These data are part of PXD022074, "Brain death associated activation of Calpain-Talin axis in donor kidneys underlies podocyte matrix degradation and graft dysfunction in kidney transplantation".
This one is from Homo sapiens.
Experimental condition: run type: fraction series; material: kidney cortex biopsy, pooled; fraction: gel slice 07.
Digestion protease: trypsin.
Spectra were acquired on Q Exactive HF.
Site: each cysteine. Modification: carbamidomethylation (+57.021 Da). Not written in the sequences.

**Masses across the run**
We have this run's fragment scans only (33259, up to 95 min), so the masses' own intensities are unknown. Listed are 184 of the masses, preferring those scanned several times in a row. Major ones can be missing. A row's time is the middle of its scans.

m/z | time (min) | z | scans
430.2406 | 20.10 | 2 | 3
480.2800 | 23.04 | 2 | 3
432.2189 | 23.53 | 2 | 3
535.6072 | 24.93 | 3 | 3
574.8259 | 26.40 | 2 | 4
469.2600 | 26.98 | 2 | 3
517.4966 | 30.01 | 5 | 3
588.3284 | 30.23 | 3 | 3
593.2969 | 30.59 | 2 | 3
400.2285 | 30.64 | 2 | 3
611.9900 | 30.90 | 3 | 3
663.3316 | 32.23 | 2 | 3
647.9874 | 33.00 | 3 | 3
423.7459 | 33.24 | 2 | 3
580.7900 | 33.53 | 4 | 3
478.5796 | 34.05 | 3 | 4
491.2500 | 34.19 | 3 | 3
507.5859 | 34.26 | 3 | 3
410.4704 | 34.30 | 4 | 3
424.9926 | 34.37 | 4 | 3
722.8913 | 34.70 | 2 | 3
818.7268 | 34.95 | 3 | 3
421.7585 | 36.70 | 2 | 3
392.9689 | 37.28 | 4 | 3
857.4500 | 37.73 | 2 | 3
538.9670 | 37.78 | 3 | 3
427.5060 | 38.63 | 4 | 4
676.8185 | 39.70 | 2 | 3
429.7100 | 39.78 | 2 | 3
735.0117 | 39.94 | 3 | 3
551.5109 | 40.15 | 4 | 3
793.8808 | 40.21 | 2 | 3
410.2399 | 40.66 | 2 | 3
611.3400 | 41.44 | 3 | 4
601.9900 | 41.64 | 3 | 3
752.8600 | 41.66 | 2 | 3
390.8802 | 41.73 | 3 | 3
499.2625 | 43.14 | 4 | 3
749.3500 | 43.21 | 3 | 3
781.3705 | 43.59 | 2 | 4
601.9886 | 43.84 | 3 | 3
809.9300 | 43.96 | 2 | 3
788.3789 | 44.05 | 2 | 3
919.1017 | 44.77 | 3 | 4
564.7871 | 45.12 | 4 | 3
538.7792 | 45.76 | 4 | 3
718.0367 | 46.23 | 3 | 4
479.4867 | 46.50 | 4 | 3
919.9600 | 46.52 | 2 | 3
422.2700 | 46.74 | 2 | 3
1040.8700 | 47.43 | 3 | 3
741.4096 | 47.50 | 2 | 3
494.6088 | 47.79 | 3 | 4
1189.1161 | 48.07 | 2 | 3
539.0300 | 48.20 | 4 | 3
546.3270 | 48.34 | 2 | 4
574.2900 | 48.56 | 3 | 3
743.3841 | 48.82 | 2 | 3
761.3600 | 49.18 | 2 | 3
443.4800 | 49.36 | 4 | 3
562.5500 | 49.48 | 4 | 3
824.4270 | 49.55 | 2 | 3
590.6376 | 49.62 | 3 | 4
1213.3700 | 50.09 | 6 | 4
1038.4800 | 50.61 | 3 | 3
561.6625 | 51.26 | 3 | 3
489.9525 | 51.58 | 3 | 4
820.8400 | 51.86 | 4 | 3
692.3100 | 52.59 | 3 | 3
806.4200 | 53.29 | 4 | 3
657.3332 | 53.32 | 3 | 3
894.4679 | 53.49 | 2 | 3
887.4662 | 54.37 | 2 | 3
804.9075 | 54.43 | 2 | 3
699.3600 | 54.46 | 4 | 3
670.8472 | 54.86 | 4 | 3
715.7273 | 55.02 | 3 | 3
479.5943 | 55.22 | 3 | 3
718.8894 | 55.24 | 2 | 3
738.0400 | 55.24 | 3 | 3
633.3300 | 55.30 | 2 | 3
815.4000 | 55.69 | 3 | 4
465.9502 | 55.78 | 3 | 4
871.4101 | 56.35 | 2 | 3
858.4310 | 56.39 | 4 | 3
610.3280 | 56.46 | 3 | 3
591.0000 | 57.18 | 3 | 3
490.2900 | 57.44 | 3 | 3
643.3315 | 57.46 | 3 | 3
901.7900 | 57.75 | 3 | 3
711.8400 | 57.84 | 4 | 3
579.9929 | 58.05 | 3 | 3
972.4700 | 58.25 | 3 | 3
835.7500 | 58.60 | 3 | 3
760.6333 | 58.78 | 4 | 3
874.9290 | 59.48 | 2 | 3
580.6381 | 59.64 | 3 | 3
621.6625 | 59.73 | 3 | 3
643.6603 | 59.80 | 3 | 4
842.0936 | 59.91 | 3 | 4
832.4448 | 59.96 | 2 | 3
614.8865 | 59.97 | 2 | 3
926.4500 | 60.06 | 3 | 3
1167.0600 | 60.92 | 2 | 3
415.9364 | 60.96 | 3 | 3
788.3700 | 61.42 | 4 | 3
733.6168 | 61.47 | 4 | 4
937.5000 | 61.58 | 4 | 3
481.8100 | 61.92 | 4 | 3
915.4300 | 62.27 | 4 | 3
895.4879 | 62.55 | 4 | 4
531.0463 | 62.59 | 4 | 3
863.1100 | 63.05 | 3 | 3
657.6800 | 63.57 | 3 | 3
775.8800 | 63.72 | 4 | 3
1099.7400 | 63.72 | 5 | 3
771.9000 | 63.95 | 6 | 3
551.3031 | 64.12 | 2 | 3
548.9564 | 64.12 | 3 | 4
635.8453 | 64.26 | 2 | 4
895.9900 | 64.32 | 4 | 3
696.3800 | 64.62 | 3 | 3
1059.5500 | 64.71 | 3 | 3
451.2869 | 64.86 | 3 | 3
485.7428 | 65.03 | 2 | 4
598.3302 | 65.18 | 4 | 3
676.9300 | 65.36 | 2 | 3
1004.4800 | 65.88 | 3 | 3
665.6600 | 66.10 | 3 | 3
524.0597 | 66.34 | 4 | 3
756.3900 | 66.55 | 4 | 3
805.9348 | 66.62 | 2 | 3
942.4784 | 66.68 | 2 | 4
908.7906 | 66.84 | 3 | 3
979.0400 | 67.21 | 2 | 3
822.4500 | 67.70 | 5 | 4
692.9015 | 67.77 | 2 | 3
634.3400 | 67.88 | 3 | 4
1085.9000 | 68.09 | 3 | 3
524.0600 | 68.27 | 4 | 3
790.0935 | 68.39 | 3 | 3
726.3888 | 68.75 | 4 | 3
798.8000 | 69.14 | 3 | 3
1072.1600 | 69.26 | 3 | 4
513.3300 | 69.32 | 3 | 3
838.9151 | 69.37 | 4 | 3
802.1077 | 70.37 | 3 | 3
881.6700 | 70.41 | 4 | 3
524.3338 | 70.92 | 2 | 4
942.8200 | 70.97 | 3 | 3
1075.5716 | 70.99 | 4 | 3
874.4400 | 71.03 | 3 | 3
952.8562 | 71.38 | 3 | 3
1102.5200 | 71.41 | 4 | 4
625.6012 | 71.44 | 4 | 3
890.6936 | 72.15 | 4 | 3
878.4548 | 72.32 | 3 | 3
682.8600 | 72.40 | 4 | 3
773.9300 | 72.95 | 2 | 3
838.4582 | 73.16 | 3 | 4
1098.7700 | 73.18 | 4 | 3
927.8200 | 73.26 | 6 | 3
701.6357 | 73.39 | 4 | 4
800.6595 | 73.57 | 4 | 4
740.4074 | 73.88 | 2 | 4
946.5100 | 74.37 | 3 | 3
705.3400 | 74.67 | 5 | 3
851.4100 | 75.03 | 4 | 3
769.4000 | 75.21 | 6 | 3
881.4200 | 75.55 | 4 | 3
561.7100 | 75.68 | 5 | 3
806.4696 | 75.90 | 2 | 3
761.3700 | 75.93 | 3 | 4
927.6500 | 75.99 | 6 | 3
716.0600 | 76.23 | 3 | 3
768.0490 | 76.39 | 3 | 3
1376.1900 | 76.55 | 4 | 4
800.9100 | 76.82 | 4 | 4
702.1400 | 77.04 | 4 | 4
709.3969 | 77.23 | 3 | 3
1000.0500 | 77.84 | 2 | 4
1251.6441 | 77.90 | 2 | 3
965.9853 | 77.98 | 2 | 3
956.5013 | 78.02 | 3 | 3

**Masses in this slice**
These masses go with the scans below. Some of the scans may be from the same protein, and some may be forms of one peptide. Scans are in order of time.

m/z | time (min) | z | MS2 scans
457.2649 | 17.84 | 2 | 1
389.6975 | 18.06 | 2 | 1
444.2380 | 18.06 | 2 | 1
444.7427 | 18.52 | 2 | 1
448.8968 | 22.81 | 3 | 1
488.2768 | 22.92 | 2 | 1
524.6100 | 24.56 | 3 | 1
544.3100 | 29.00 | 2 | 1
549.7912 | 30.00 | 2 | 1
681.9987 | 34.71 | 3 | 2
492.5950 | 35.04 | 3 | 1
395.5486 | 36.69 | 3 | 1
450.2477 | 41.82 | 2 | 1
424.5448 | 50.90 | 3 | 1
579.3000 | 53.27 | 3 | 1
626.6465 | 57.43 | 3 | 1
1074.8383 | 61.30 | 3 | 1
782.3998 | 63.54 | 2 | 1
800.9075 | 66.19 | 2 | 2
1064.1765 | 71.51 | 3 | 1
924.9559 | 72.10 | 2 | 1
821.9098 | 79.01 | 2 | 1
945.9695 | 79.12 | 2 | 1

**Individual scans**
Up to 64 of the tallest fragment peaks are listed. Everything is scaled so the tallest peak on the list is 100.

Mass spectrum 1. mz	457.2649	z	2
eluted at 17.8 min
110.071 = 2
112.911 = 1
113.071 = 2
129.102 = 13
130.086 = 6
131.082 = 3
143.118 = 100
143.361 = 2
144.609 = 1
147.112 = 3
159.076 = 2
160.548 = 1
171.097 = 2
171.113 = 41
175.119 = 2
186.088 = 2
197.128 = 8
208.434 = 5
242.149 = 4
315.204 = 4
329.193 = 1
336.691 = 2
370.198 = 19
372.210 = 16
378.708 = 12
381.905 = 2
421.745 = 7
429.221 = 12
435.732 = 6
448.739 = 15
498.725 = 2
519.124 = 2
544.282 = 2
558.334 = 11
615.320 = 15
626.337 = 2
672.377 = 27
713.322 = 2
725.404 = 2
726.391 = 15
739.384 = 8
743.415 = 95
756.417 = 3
Explained peaks: y1-H2O at 129.102; y1-NH3 at 130.086; a2 at 143.118; y1 at 147.112; b2 at 171.113; int. AN at 186.088; b3 at 242.149; y3 at 315.204; y6++ at 336.691; y7++ at 372.210; y8++ at 421.745; int. ANSR at 429.221; y5 at 558.334; y6 at 672.377; y7-H2O at 725.404; y7-NH3 at 726.391; y7 at 743.415
Matches:
#1 AVANSRPAK | very strong
Source protein: Vinculin (VCL, P18206)

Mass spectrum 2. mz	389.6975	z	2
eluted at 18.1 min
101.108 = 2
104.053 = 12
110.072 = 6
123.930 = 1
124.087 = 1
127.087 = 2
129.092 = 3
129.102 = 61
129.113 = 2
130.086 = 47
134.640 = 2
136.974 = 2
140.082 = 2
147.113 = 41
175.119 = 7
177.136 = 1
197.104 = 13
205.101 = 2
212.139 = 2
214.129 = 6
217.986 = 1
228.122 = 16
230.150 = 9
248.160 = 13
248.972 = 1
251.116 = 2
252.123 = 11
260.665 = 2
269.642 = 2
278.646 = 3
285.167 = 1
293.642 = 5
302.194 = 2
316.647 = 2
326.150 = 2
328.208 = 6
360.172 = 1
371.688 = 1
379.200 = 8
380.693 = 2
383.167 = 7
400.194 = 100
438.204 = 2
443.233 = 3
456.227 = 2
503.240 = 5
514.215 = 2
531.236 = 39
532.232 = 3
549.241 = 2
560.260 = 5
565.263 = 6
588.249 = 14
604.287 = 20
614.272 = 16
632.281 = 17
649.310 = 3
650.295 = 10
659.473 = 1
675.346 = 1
Explained peaks: imm. K at 101.108; imm. M at 104.053; y1-H2O at 129.102; imm. R at 129.113; y1-NH3 at 130.086; y1 at 147.113; b2-NH3 at 197.104; b2 at 214.129; y2-H2O at 230.150; y2 at 248.160; b3 at 285.167; b6++ at 316.647; y3 at 379.200; precursor-H2O++ at 380.693; b4-NH3 at 383.167; b4 at 400.194; a5 at 503.240; b5 at 531.236; y5 at 565.263; a6 at 604.287; b6-H2O at 614.272; b6 at 632.281
Matches:
#1 GRADMTK | very strong
Source protein: 2-oxoglutarate dehydrogenase-like, mitochondrial (OGDHL, Q9ULD0)

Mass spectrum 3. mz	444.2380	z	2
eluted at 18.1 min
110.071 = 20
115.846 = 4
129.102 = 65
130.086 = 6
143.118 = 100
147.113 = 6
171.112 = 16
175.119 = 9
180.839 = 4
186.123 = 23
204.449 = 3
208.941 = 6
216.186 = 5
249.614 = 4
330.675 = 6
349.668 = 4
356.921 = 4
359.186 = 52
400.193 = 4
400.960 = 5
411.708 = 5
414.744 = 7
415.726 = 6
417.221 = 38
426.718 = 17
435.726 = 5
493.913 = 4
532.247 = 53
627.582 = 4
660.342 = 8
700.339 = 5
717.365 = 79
Explained peaks: a2 at 143.118; b2 at 171.112; y1 at 175.119; int. GK at 186.123; y5++ at 330.675; y6++ at 359.186; y3-NH3 at 400.193; y7++ at 415.726; y3 at 417.221; precursor-NH3++ at 435.726; y4 at 532.247; y5 at 660.342; y6-NH3 at 700.339; y6 at 717.365
Matches:
#1 GLGKDNQR | very strong
Source protein: Alpha-mannosidase 2C1 (MAN2C1, Q9NTJ4)

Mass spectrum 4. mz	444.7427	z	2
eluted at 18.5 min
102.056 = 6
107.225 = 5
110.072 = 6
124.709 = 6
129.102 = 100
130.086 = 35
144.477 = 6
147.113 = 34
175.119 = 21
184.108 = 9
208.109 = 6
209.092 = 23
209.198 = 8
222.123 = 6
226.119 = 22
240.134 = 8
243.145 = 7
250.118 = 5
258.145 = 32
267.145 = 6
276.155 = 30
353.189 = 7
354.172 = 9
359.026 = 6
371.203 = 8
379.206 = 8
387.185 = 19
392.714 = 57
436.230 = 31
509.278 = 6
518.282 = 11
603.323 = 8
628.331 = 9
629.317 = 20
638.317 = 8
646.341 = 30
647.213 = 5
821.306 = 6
Explained peaks: imm. E at 102.056; y1-H2O at 129.102; y1-NH3 at 130.086; y1 at 147.113; b2-NH3 at 226.119; b2 at 243.145; y2-H2O at 258.145; y2 at 276.155; b3 at 371.203; y6-NH3++ at 379.206; y3-H2O at 387.185; precursor-NH3++ at 436.230; y4 at 518.282; y5-H2O at 628.331; y5-NH3 at 629.317; y5 at 646.341
Matches:
#1 NKQLEEK | strong
Source protein: Caldesmon (CALD1, Q05682)

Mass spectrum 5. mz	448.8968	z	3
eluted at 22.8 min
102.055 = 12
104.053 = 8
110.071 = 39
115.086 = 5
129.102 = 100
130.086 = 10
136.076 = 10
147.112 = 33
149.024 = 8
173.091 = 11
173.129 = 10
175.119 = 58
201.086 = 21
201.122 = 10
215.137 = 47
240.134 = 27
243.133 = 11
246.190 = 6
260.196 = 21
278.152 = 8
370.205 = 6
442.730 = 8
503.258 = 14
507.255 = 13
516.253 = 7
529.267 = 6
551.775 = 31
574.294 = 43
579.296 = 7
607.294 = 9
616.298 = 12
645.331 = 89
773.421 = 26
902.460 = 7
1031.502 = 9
Explained peaks: imm. E at 102.055; int. EA-CO at 173.091; y1 at 175.119; int. EA at 201.086; a2 at 215.137; b2 at 243.133; y8-H2O++ at 442.730; y4 at 503.258; y9-H2O++ at 507.255; y9++ at 516.253; y10++ at 551.775; y5 at 574.294; y11-H2O++ at 607.294; y11++ at 616.298; y6 at 645.331; y7 at 773.421; y8 at 902.460; y9 at 1031.502
Matches:
#1 IEAEEKAAAQER | very strong
Source protein: Caldesmon (CALD1, Q05682)

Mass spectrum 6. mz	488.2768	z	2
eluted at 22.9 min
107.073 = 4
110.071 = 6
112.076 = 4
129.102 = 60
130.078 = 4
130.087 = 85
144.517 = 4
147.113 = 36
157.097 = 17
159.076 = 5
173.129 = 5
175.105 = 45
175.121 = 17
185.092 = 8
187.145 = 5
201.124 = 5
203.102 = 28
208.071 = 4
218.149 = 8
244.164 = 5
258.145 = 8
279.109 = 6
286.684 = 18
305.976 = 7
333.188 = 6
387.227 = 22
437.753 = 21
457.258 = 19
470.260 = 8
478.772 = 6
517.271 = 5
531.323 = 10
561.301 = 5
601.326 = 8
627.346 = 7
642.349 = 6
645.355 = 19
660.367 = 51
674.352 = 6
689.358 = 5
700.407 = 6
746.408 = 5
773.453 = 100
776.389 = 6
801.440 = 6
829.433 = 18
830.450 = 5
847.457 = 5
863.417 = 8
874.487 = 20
Explained peaks: y1-H2O at 129.102; y1-NH3 at 130.087; y1 at 147.113; a2 at 175.105; b2-H2O at 185.092; b2 at 203.102; y2-H2O at 258.145; y6++ at 387.227; y7++ at 437.753; y4 at 531.323; b5 at 601.326; y5-H2O at 642.349; y5 at 660.367; b6 at 700.407; y6 at 773.453; a7 at 801.440; b7 at 829.433; y7 at 874.487
Matches:
#1 TTLERVEK | very strong
Source protein: Alpha-mannosidase 2C1 (MAN2C1, Q9NTJ4)

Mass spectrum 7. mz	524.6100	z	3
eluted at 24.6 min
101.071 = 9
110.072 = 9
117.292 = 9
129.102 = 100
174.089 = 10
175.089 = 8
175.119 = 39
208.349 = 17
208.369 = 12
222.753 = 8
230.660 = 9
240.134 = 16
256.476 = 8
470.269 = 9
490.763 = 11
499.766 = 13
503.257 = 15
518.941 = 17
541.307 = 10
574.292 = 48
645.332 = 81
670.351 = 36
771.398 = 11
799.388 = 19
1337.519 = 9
Compared with scan 5, this peptide measures about 227.14 Da heavier. The peaks in common include scan 5's y1, y4, y5 and y6. Shifted by that mass: that scan's b2 to 470.269 (b4 here).
Explained peaks: imm. Q at 101.071; y1 at 175.119; b4 at 470.269; b9-H2O++ at 490.763; b9++ at 499.766; y4 at 503.257; precursor-NH3+++ at 518.941; b5 at 541.307; y5 at 574.292; y6 at 645.332; b6 at 670.351; a7 at 771.398; b7 at 799.388
Matches:
#1 ARIEAEEKAAAQER | very strong
Source protein: Caldesmon (CALD1, Q05682)

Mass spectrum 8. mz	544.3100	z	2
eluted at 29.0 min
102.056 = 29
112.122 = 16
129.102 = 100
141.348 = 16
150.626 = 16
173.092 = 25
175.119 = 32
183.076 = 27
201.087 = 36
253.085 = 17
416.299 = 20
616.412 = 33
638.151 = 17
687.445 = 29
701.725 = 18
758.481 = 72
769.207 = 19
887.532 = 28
Explained peaks: a1 at 102.056; a2 at 173.092; y1 at 175.119; b2-H2O at 183.076; b2 at 201.087; y3 at 416.299; y5 at 616.412; y6 at 687.445; y7 at 758.481; y8 at 887.532
Matches:
#1 EAEAASIKIR | very strong
Source protein: Vinculin (VCL, P18206)

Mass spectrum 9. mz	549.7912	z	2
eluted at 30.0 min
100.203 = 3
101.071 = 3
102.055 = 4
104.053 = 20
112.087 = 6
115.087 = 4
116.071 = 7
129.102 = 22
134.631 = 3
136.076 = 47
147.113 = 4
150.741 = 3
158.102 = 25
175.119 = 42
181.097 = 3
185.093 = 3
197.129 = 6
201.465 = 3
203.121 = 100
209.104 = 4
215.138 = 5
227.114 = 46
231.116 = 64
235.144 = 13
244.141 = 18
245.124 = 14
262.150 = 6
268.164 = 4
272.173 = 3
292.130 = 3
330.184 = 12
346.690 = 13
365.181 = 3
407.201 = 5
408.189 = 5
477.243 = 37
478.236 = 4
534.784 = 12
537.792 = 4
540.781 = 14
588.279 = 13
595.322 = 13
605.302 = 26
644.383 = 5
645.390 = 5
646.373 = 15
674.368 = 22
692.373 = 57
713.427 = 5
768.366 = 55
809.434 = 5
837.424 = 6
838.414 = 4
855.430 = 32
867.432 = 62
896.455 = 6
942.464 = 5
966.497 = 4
Explained peaks: imm. R-NH3 at 112.087; imm. Y at 136.076; y1 at 175.119; b2-NH3 at 227.114; b2 at 244.141; y2-NH3 at 245.124; y2 at 262.150; int. PGL at 268.164; y6++ at 346.690; b3 at 407.201; y3-NH3 at 408.189; precursor-H2O++ at 540.781; y5 at 595.322; b6 at 674.368; y6 at 692.373; a7 at 809.434; b7 at 837.424; y7-NH3 at 838.414; y7 at 855.430
Matches:
#1 SRYPGLYSR | very strong
Source protein: Alpha-mannosidase 2C1 (MAN2C1, Q9NTJ4)

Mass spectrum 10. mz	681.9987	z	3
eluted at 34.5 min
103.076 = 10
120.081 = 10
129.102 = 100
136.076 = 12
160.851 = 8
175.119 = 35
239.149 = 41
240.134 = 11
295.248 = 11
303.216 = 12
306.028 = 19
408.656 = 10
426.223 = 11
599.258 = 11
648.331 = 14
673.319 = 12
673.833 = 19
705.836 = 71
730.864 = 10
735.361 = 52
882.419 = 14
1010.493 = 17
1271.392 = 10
Explained peaks: b2-H2O++ at 120.081; y1 at 175.119; b2-H2O at 239.149; b2-NH3 at 240.134; y2 at 303.216; y5 at 648.331; y12-CH4SO++ at 673.833; y12++ at 705.836; y6 at 735.361; y8 at 1010.493
Matches:
#1 QKFETPGVM(ox)QFSSEEKR | strong
Source protein: 2-oxoglutarate dehydrogenase-like, mitochondrial (OGDHL, Q9ULD0)

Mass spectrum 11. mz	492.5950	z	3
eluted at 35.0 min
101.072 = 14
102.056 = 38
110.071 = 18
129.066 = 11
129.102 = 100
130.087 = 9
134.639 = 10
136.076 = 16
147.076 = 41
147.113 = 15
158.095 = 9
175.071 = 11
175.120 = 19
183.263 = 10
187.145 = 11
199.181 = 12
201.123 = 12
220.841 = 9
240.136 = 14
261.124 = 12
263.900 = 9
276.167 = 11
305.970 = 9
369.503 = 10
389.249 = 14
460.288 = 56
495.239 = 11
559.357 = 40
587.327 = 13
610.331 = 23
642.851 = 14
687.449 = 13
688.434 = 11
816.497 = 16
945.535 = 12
Explained peaks: imm. Q at 101.072; imm. E at 102.056; a2 at 147.076; y1-NH3 at 158.095; b2 at 175.071; y1 at 175.120; y2 at 276.167; y3 at 389.249; y4 at 460.288; y5 at 559.357; y10++ at 587.327; y11-NH3++ at 642.851; y6 at 687.449; y7 at 816.497; y8 at 945.535
Matches:
#1 SSQDLEEKVAITR | very strong
Source protein: 2-oxoglutarate dehydrogenase-like, mitochondrial (OGDHL, Q9ULD0)

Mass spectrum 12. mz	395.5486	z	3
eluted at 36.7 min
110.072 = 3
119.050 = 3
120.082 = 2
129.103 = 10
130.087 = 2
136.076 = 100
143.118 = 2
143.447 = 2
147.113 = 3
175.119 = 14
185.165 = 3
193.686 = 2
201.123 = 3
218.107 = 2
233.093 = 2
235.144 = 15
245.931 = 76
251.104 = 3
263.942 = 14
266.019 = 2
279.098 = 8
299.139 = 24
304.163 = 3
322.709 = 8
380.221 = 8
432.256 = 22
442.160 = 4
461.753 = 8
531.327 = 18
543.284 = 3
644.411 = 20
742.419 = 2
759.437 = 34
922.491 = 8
Explained peaks: imm. Y at 136.076; y1 at 175.119; a2 at 235.144; int. YD-CO at 251.104; int. YD at 279.098; y2 at 304.163; y5++ at 322.709; y6++ at 380.221; y3 at 432.256; int. YYD at 442.160; y7++ at 461.753; y4 at 531.327; y8++ at 543.284; y5 at 644.411; y6-NH3 at 742.419; y6 at 759.437; y7 at 922.491
Matches:
#1 VYYDLVKER | very strong
Source protein: 2-oxoglutarate dehydrogenase-like, mitochondrial (OGDHL, Q9ULD0)

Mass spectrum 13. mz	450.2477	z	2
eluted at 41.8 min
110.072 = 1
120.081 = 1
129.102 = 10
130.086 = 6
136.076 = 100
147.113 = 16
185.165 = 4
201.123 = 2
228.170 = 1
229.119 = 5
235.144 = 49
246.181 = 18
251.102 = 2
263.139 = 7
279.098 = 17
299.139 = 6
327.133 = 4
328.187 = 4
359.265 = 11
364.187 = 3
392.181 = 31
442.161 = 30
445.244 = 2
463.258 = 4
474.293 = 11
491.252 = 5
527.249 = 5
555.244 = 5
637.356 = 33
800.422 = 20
Against scan 12, the neutral mass is about 285.14 Da lighter. Shifted by that mass: that scan's y3 to 147.113 (y1 here), y4 to 246.181 (y2 here), y5 to 359.265 (y3 here), y6 to 474.293 (y4 here), y7 to 637.356 (y5 here).
Explained peaks: y1-H2O at 129.102; y1-NH3 at 130.086; imm. Y at 136.076; y1 at 147.113; int. DL-CO at 201.123; y2-H2O at 228.170; int. DL at 229.119; a2 at 235.144; y2 at 246.181; int. YD-CO at 251.102; b2 at 263.139; int. YD at 279.098; int. YY-CO at 299.139; int. YY at 327.133; int. DLV at 328.187; y3 at 359.265; int. YDL at 392.181; int. YYD at 442.161; y4 at 474.293; int. YDLV at 491.252; int. YYDL at 555.244; y5 at 637.356; y6 at 800.422
Matches:
#1 VYYDLVK | very strong
Source protein: 2-oxoglutarate dehydrogenase-like, mitochondrial (OGDHL, Q9ULD0)

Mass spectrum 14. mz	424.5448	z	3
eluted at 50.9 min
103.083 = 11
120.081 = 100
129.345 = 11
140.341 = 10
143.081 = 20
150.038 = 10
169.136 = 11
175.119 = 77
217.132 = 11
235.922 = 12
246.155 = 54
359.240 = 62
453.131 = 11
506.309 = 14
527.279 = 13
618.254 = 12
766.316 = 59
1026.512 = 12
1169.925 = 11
Explained peaks: imm. F at 120.081; y1 at 175.119; y2 at 246.155; y3 at 359.240; y4 at 506.309; y8++ at 527.279; b6 at 766.316
Matches:
#1 SMRFEDFLAR | very strong
Source protein: 2-oxoglutarate dehydrogenase-like, mitochondrial (OGDHL, Q9ULD0)

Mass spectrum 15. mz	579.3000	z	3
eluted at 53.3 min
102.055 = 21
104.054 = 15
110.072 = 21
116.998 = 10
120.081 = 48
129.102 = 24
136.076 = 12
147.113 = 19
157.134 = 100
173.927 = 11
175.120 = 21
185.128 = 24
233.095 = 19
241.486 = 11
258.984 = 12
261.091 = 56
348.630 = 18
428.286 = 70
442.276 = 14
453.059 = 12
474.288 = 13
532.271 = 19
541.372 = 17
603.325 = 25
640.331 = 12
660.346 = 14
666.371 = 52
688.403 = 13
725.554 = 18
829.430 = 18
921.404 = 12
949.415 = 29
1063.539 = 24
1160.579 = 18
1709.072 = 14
Explained peaks: imm. E at 102.055; imm. M at 104.054; imm. F at 120.081; y1-H2O at 129.102; y1 at 147.113; y4 at 428.286; b4 at 474.288; y5 at 541.372; b5 at 603.325; b6 at 660.346; y6 at 688.403; b8 at 949.415
Matches:
#1 RFGLEGCEVM(ox)IPALK | very strong
Source protein: 2-oxoglutarate dehydrogenase-like, mitochondrial (OGDHL, Q9ULD0)

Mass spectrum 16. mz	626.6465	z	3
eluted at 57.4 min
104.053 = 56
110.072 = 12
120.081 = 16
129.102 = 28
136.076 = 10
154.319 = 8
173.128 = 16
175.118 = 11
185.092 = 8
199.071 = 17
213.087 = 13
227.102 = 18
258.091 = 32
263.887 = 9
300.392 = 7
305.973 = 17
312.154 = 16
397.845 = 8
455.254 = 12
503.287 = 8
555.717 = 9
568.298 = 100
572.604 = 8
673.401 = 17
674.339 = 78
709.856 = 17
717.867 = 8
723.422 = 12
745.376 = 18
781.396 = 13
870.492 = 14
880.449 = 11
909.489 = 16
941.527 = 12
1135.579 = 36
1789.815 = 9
Explained peaks: imm. M at 104.053; imm. F at 120.081; y1 at 175.118; int. PD-CO at 185.092; int. PD at 213.087; int. PE at 227.102; b3-H2O at 258.091; y7++ at 455.254; y4 at 503.287; y9++ at 568.298; y11++ at 674.339; y12++ at 709.856; y13++ at 745.376; y6 at 781.396; y7 at 909.489; y9 at 1135.579
Matches:
#1 GSMIAAPDPEKMFQLSR | very strong
Source protein: Alpha-mannosidase 2C1 (MAN2C1, Q9NTJ4)

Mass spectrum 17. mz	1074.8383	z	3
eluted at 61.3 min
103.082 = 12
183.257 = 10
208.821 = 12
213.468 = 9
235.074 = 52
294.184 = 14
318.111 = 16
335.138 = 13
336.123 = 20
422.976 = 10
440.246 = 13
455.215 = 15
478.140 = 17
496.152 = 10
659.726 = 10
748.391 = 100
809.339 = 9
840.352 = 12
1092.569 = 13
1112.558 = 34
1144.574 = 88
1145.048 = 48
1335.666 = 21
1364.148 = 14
Explained peaks: b2 at 235.074; y2 at 294.184; b3-H2O at 318.111; b3 at 336.123; int. IPED at 455.215; b4-H2O at 478.140; b4 at 496.152; y6 at 748.391; y10 at 1092.569; y21-CH4SO++ at 1112.558; y21++ at 1144.574; y13 at 1335.666
Matches:
#1 SM(ox)TCPATGIPEDM(ox)LTHIGSVASSVPLEDFK | strong
Source protein: 2-oxoglutarate dehydrogenase-like, mitochondrial (OGDHL, Q9ULD0)

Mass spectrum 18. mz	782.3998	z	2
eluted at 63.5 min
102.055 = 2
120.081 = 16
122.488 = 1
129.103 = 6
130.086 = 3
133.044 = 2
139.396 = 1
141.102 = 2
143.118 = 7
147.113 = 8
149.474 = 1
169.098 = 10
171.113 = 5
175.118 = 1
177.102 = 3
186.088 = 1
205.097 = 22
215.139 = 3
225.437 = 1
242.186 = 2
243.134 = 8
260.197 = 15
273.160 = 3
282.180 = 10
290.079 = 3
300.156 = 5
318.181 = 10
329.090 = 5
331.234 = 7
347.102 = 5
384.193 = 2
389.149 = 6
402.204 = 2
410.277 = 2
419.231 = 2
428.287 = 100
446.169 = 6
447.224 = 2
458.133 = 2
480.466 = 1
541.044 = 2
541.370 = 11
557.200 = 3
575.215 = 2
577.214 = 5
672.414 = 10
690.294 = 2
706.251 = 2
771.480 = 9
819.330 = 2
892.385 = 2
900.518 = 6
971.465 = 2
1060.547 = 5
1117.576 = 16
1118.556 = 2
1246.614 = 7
Against scan 15, this peptide measures about 172.09 Da lighter. Recurring here: that scan's y1, y4 and y5.
Explained peaks: imm. E at 102.055; imm. F at 120.081; y1-H2O at 129.103; y1-NH3 at 130.086; imm. C(cam) at 133.044; int. PA-CO at 141.102; int. GL-CO at 143.118; y1 at 147.113; int. PA at 169.098; int. GL at 171.113; a2 at 177.102; b2 at 205.097; int. LE-CO at 215.139; y2-H2O at 242.186; int. LE at 243.134; y2 at 260.197; int. IPA at 282.180; int. CE at 290.079; int. GLE at 300.156; b3 at 318.181; int. EGC-H2O at 329.090; y3 at 331.234; int. EGC at 347.102; int. CEV at 389.149; y4-H2O at 410.277; a4 at 419.231; y4 at 428.287; int. GCEV at 446.169; b4 at 447.224; y5 at 541.370; y6 at 672.414; y7 at 771.480; b8 at 892.385; y8 at 900.518; y9 at 1060.547; y10 at 1117.576; y11 at 1246.614
Matches:
#1 FGLEGCEVMIPALK | very strong
Source protein: 2-oxoglutarate dehydrogenase-like, mitochondrial (OGDHL, Q9ULD0)

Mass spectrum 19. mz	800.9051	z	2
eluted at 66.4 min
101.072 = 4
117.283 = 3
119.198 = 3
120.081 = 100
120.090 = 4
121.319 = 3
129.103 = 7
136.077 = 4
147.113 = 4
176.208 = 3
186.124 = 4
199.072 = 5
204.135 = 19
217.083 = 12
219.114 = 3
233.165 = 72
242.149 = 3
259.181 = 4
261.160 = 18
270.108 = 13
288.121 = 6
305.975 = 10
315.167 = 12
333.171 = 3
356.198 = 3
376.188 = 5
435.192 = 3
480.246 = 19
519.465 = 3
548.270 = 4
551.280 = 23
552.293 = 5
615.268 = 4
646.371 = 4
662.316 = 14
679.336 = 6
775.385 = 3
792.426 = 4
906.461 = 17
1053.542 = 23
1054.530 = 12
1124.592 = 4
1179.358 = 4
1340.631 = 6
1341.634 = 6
Explained peaks: imm. Q at 101.072; imm. F at 120.081; y1-H2O at 129.103; y1 at 147.113; y2-H2O at 186.124; int. DT-H2O at 199.072; y2 at 204.135; int. DT at 217.083; int. AF at 219.114; a2 at 233.165; int. LQ at 242.149; b2 at 261.160; int. DTA-H2O at 270.108; int. DTA at 288.121; y3-H2O at 315.167; y3 at 333.171; b3 at 376.188; y4 at 480.246; b5 at 548.270; y5 at 551.280; y6-NH3 at 662.316; y6 at 679.336; y7-NH3 at 775.385; y7 at 792.426; y8 at 906.461; y9 at 1053.542; y10 at 1124.592; y12 at 1340.631; y12 M+1 at 1341.634
Matches:
#1 FLDTAFNLQAFEGK | very strong
Source protein: 2-oxoglutarate dehydrogenase-like, mitochondrial (OGDHL, Q9ULD0)

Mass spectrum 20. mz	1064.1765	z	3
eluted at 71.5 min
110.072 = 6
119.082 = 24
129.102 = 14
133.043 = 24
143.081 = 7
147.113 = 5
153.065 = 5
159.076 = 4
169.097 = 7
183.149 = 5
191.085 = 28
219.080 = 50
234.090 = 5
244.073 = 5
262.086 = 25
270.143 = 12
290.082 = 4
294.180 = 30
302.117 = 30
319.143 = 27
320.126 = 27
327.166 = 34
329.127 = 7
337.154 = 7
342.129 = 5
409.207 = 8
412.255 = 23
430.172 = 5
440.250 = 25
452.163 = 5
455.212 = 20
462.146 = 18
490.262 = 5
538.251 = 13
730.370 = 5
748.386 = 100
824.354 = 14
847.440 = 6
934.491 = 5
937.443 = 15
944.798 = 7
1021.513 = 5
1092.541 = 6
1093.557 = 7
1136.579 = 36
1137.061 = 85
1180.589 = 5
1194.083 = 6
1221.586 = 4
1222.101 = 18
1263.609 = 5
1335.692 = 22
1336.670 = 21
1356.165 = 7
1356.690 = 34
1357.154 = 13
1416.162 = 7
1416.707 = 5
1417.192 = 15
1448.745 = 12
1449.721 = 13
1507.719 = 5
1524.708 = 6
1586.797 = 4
Against scan 17, the neutral mass is about 31.99 Da lighter. Shared peaks include that scan's y2, y6 and y13.
Explained peaks: imm. H at 110.072; y1-H2O at 129.102; imm. C(cam) at 133.043; y1 at 147.113; int. TG at 159.076; int. PA at 169.097; a2 at 191.085; b2 at 219.080; int. TC-CO at 234.090; int. TC-H2O at 244.073; int. TC at 262.086; int. PAT at 270.143; y2 at 294.180; b3-H2O at 302.117; b3 at 320.126; int. PATG at 327.166; int. CPA at 329.127; int. PED at 342.129; y3 at 409.207; int. TCPA at 430.172; int. PATGI at 440.250; int. IPED at 455.212; b4-H2O at 462.146; y4 at 538.251; y6-H2O at 730.370; y6 at 748.386; y7 at 847.440; y8 at 934.491; y9 at 1021.513; y10 at 1092.541; y21++ at 1136.579; y24-NH3++ at 1263.609; y13 at 1335.692; y26++ at 1356.165; y14 at 1448.745
Matches:
#1 SMTCPATGIPEDMLTHIGSVASSVPLEDFK | very strong
Source protein: 2-oxoglutarate dehydrogenase-like, mitochondrial (OGDHL, Q9ULD0)

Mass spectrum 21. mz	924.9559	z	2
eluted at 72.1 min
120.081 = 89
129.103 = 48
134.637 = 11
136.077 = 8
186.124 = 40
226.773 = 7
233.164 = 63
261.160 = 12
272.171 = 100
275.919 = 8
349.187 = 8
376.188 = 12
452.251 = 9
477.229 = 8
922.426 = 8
Explained peaks: imm. F at 120.081; int. GK at 186.124; a2 at 233.164; b2 at 261.160; b3 at 376.188; y4 at 452.251; b4 at 477.229
Matches:
#1 FLDTAFNLQAFEGKTF | moderate
Source protein: 2-oxoglutarate dehydrogenase-like, mitochondrial (OGDHL, Q9ULD0), if the peptide is right

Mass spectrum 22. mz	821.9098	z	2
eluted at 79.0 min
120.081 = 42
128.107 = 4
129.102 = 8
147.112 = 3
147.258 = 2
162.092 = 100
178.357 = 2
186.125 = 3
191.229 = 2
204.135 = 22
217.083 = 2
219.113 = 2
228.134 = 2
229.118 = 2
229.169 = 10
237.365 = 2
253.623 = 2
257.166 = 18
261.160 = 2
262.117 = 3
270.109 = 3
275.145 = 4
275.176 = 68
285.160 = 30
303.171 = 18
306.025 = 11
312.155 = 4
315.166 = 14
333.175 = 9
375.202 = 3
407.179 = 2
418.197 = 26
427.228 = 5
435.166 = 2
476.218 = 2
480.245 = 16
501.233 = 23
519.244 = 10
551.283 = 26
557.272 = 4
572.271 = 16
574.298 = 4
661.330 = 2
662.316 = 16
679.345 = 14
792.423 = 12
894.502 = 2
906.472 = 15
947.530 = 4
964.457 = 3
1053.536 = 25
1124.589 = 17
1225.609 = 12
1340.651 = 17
Against scan 19, the neutral mass is about 42.01 Da heavier. Shared peaks include that scan's y4, y5, y6, y7, y8, y9, y10 and y12. Shifted by that mass: scan 19's b2 to 303.171, b3 to 418.197.
Explained peaks: imm. F at 120.081; y1-H2O at 129.102; y1 at 147.112; a1 at 162.092; y2-H2O at 186.125; y2 at 204.135; int. DT at 217.083; int. AF at 219.113; int. NL at 228.134; int. LD at 229.118; int. FN at 262.117; a2 at 275.176; b2-H2O at 285.160; b2 at 303.171; y3-H2O at 315.166; y3 at 333.175; int. FNL at 375.202; b3 at 418.197; int. NLQA at 427.228; int. QAFE at 476.218; y4 at 480.245; b4-H2O at 501.233; b4 at 519.244; y5 at 551.283; b5-H2O at 572.271; y6-H2O at 661.330; y6-NH3 at 662.316; y6 at 679.345; y7 at 792.423; y8 at 906.472; y9 at 1053.536; y10 at 1124.589; y11 at 1225.609; y12 at 1340.651
Matches:
#1 (ac)-FLDTAFNLQAFEGK | strong
Source protein: 2-oxoglutarate dehydrogenase-like, mitochondrial (OGDHL, Q9ULD0)

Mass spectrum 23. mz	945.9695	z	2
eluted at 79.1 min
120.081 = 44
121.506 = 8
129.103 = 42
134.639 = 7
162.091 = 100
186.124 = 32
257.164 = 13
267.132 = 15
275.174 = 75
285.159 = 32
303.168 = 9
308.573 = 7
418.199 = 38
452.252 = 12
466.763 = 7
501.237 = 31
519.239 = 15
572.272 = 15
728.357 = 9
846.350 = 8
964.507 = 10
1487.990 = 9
Explained peaks: imm. F at 120.081; a1 at 162.091; int. GK at 186.124; y2 at 267.132; a2 at 275.174; b2-H2O at 285.159; b2 at 303.168; b3 at 418.199; y4 at 452.252; b4-H2O at 501.237; b4 at 519.239; b5-H2O at 572.272; y6 at 728.357
Matches:
#1 (ac)-FLDTAFNLQAFEGKTF | weak
Source protein: 2-oxoglutarate dehydrogenase-like, mitochondrial (OGDHL, Q9ULD0), if the peptide is right

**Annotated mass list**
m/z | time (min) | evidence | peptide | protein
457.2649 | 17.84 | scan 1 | AVANSRPAK | VCL
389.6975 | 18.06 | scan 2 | GRADMTK | OGDHL
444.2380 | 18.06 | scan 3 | GLGKDNQR | MAN2C1
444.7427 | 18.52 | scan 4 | NKQLEEK | CALD1
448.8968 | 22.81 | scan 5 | IEAEEKAAAQER | CALD1
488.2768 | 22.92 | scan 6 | TTLERVEK | MAN2C1
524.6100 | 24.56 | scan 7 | ARIEAEEKAAAQER | CALD1
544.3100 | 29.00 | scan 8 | EAEAASIKIR | VCL
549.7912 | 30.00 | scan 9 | SRYPGLYSR | MAN2C1
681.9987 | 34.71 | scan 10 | QKFETPGVM(ox)QFSSEEKR | OGDHL
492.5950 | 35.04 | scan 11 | SSQDLEEKVAITR | OGDHL
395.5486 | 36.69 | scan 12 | VYYDLVKER | OGDHL
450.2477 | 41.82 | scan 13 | VYYDLVK | OGDHL
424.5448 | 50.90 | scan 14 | SMRFEDFLAR | OGDHL
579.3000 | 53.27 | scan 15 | RFGLEGCEVM(ox)IPALK | OGDHL
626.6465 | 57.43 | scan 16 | GSMIAAPDPEKMFQLSR | MAN2C1
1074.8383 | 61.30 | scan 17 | SM(ox)TCPATGIPEDM(ox)LTHIGSVASSVPLEDFK | OGDHL
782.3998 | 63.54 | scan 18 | FGLEGCEVMIPALK | OGDHL
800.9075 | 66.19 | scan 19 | FLDTAFNLQAFEGK | OGDHL
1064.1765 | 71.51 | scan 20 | SMTCPATGIPEDMLTHIGSVASSVPLEDFK | OGDHL
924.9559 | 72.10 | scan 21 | FLDTAFNLQAFEGKTF (uncertain) | OGDHL, if the peptide is right
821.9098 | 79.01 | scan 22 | (ac)-FLDTAFNLQAFEGK | OGDHL
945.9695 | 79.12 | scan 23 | (ac)-FLDTAFNLQAFEGKTF (only a guess) | OGDHL, if the peptide is right

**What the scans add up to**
- Scans 1 and 8: 2 peptides of Vinculin (VCL, P18206). These scans cover residues 480-488 and 1108-1117 of its 1134 residues.
- Scans 2, 10, 11, 12, 13, 14, 15, 17, 18, 19, 20 and 22: 10 peptides of 2-oxoglutarate dehydrogenase-like, mitochondrial (OGDHL, Q9ULD0). These scans cover residues 223-239, 248-257, 264-278, 588-617, 628-634, 894-915 and 995-1008 of its 1010 residues. Scans 21 and 23 may belong here too.
- Scans 3, 6, 9 and 16: 4 peptides of Alpha-mannosidase 2C1 (MAN2C1, Q9NTJ4). These scans cover residues 12-19, 159-175, 201-208 and 308-316 of its 1040 residues.
- Scans 4, 5 and 7: 3 peptides of Caldesmon (CALD1, Q05682). These scans cover residues 293-306 and 389-395 of its 793 residues.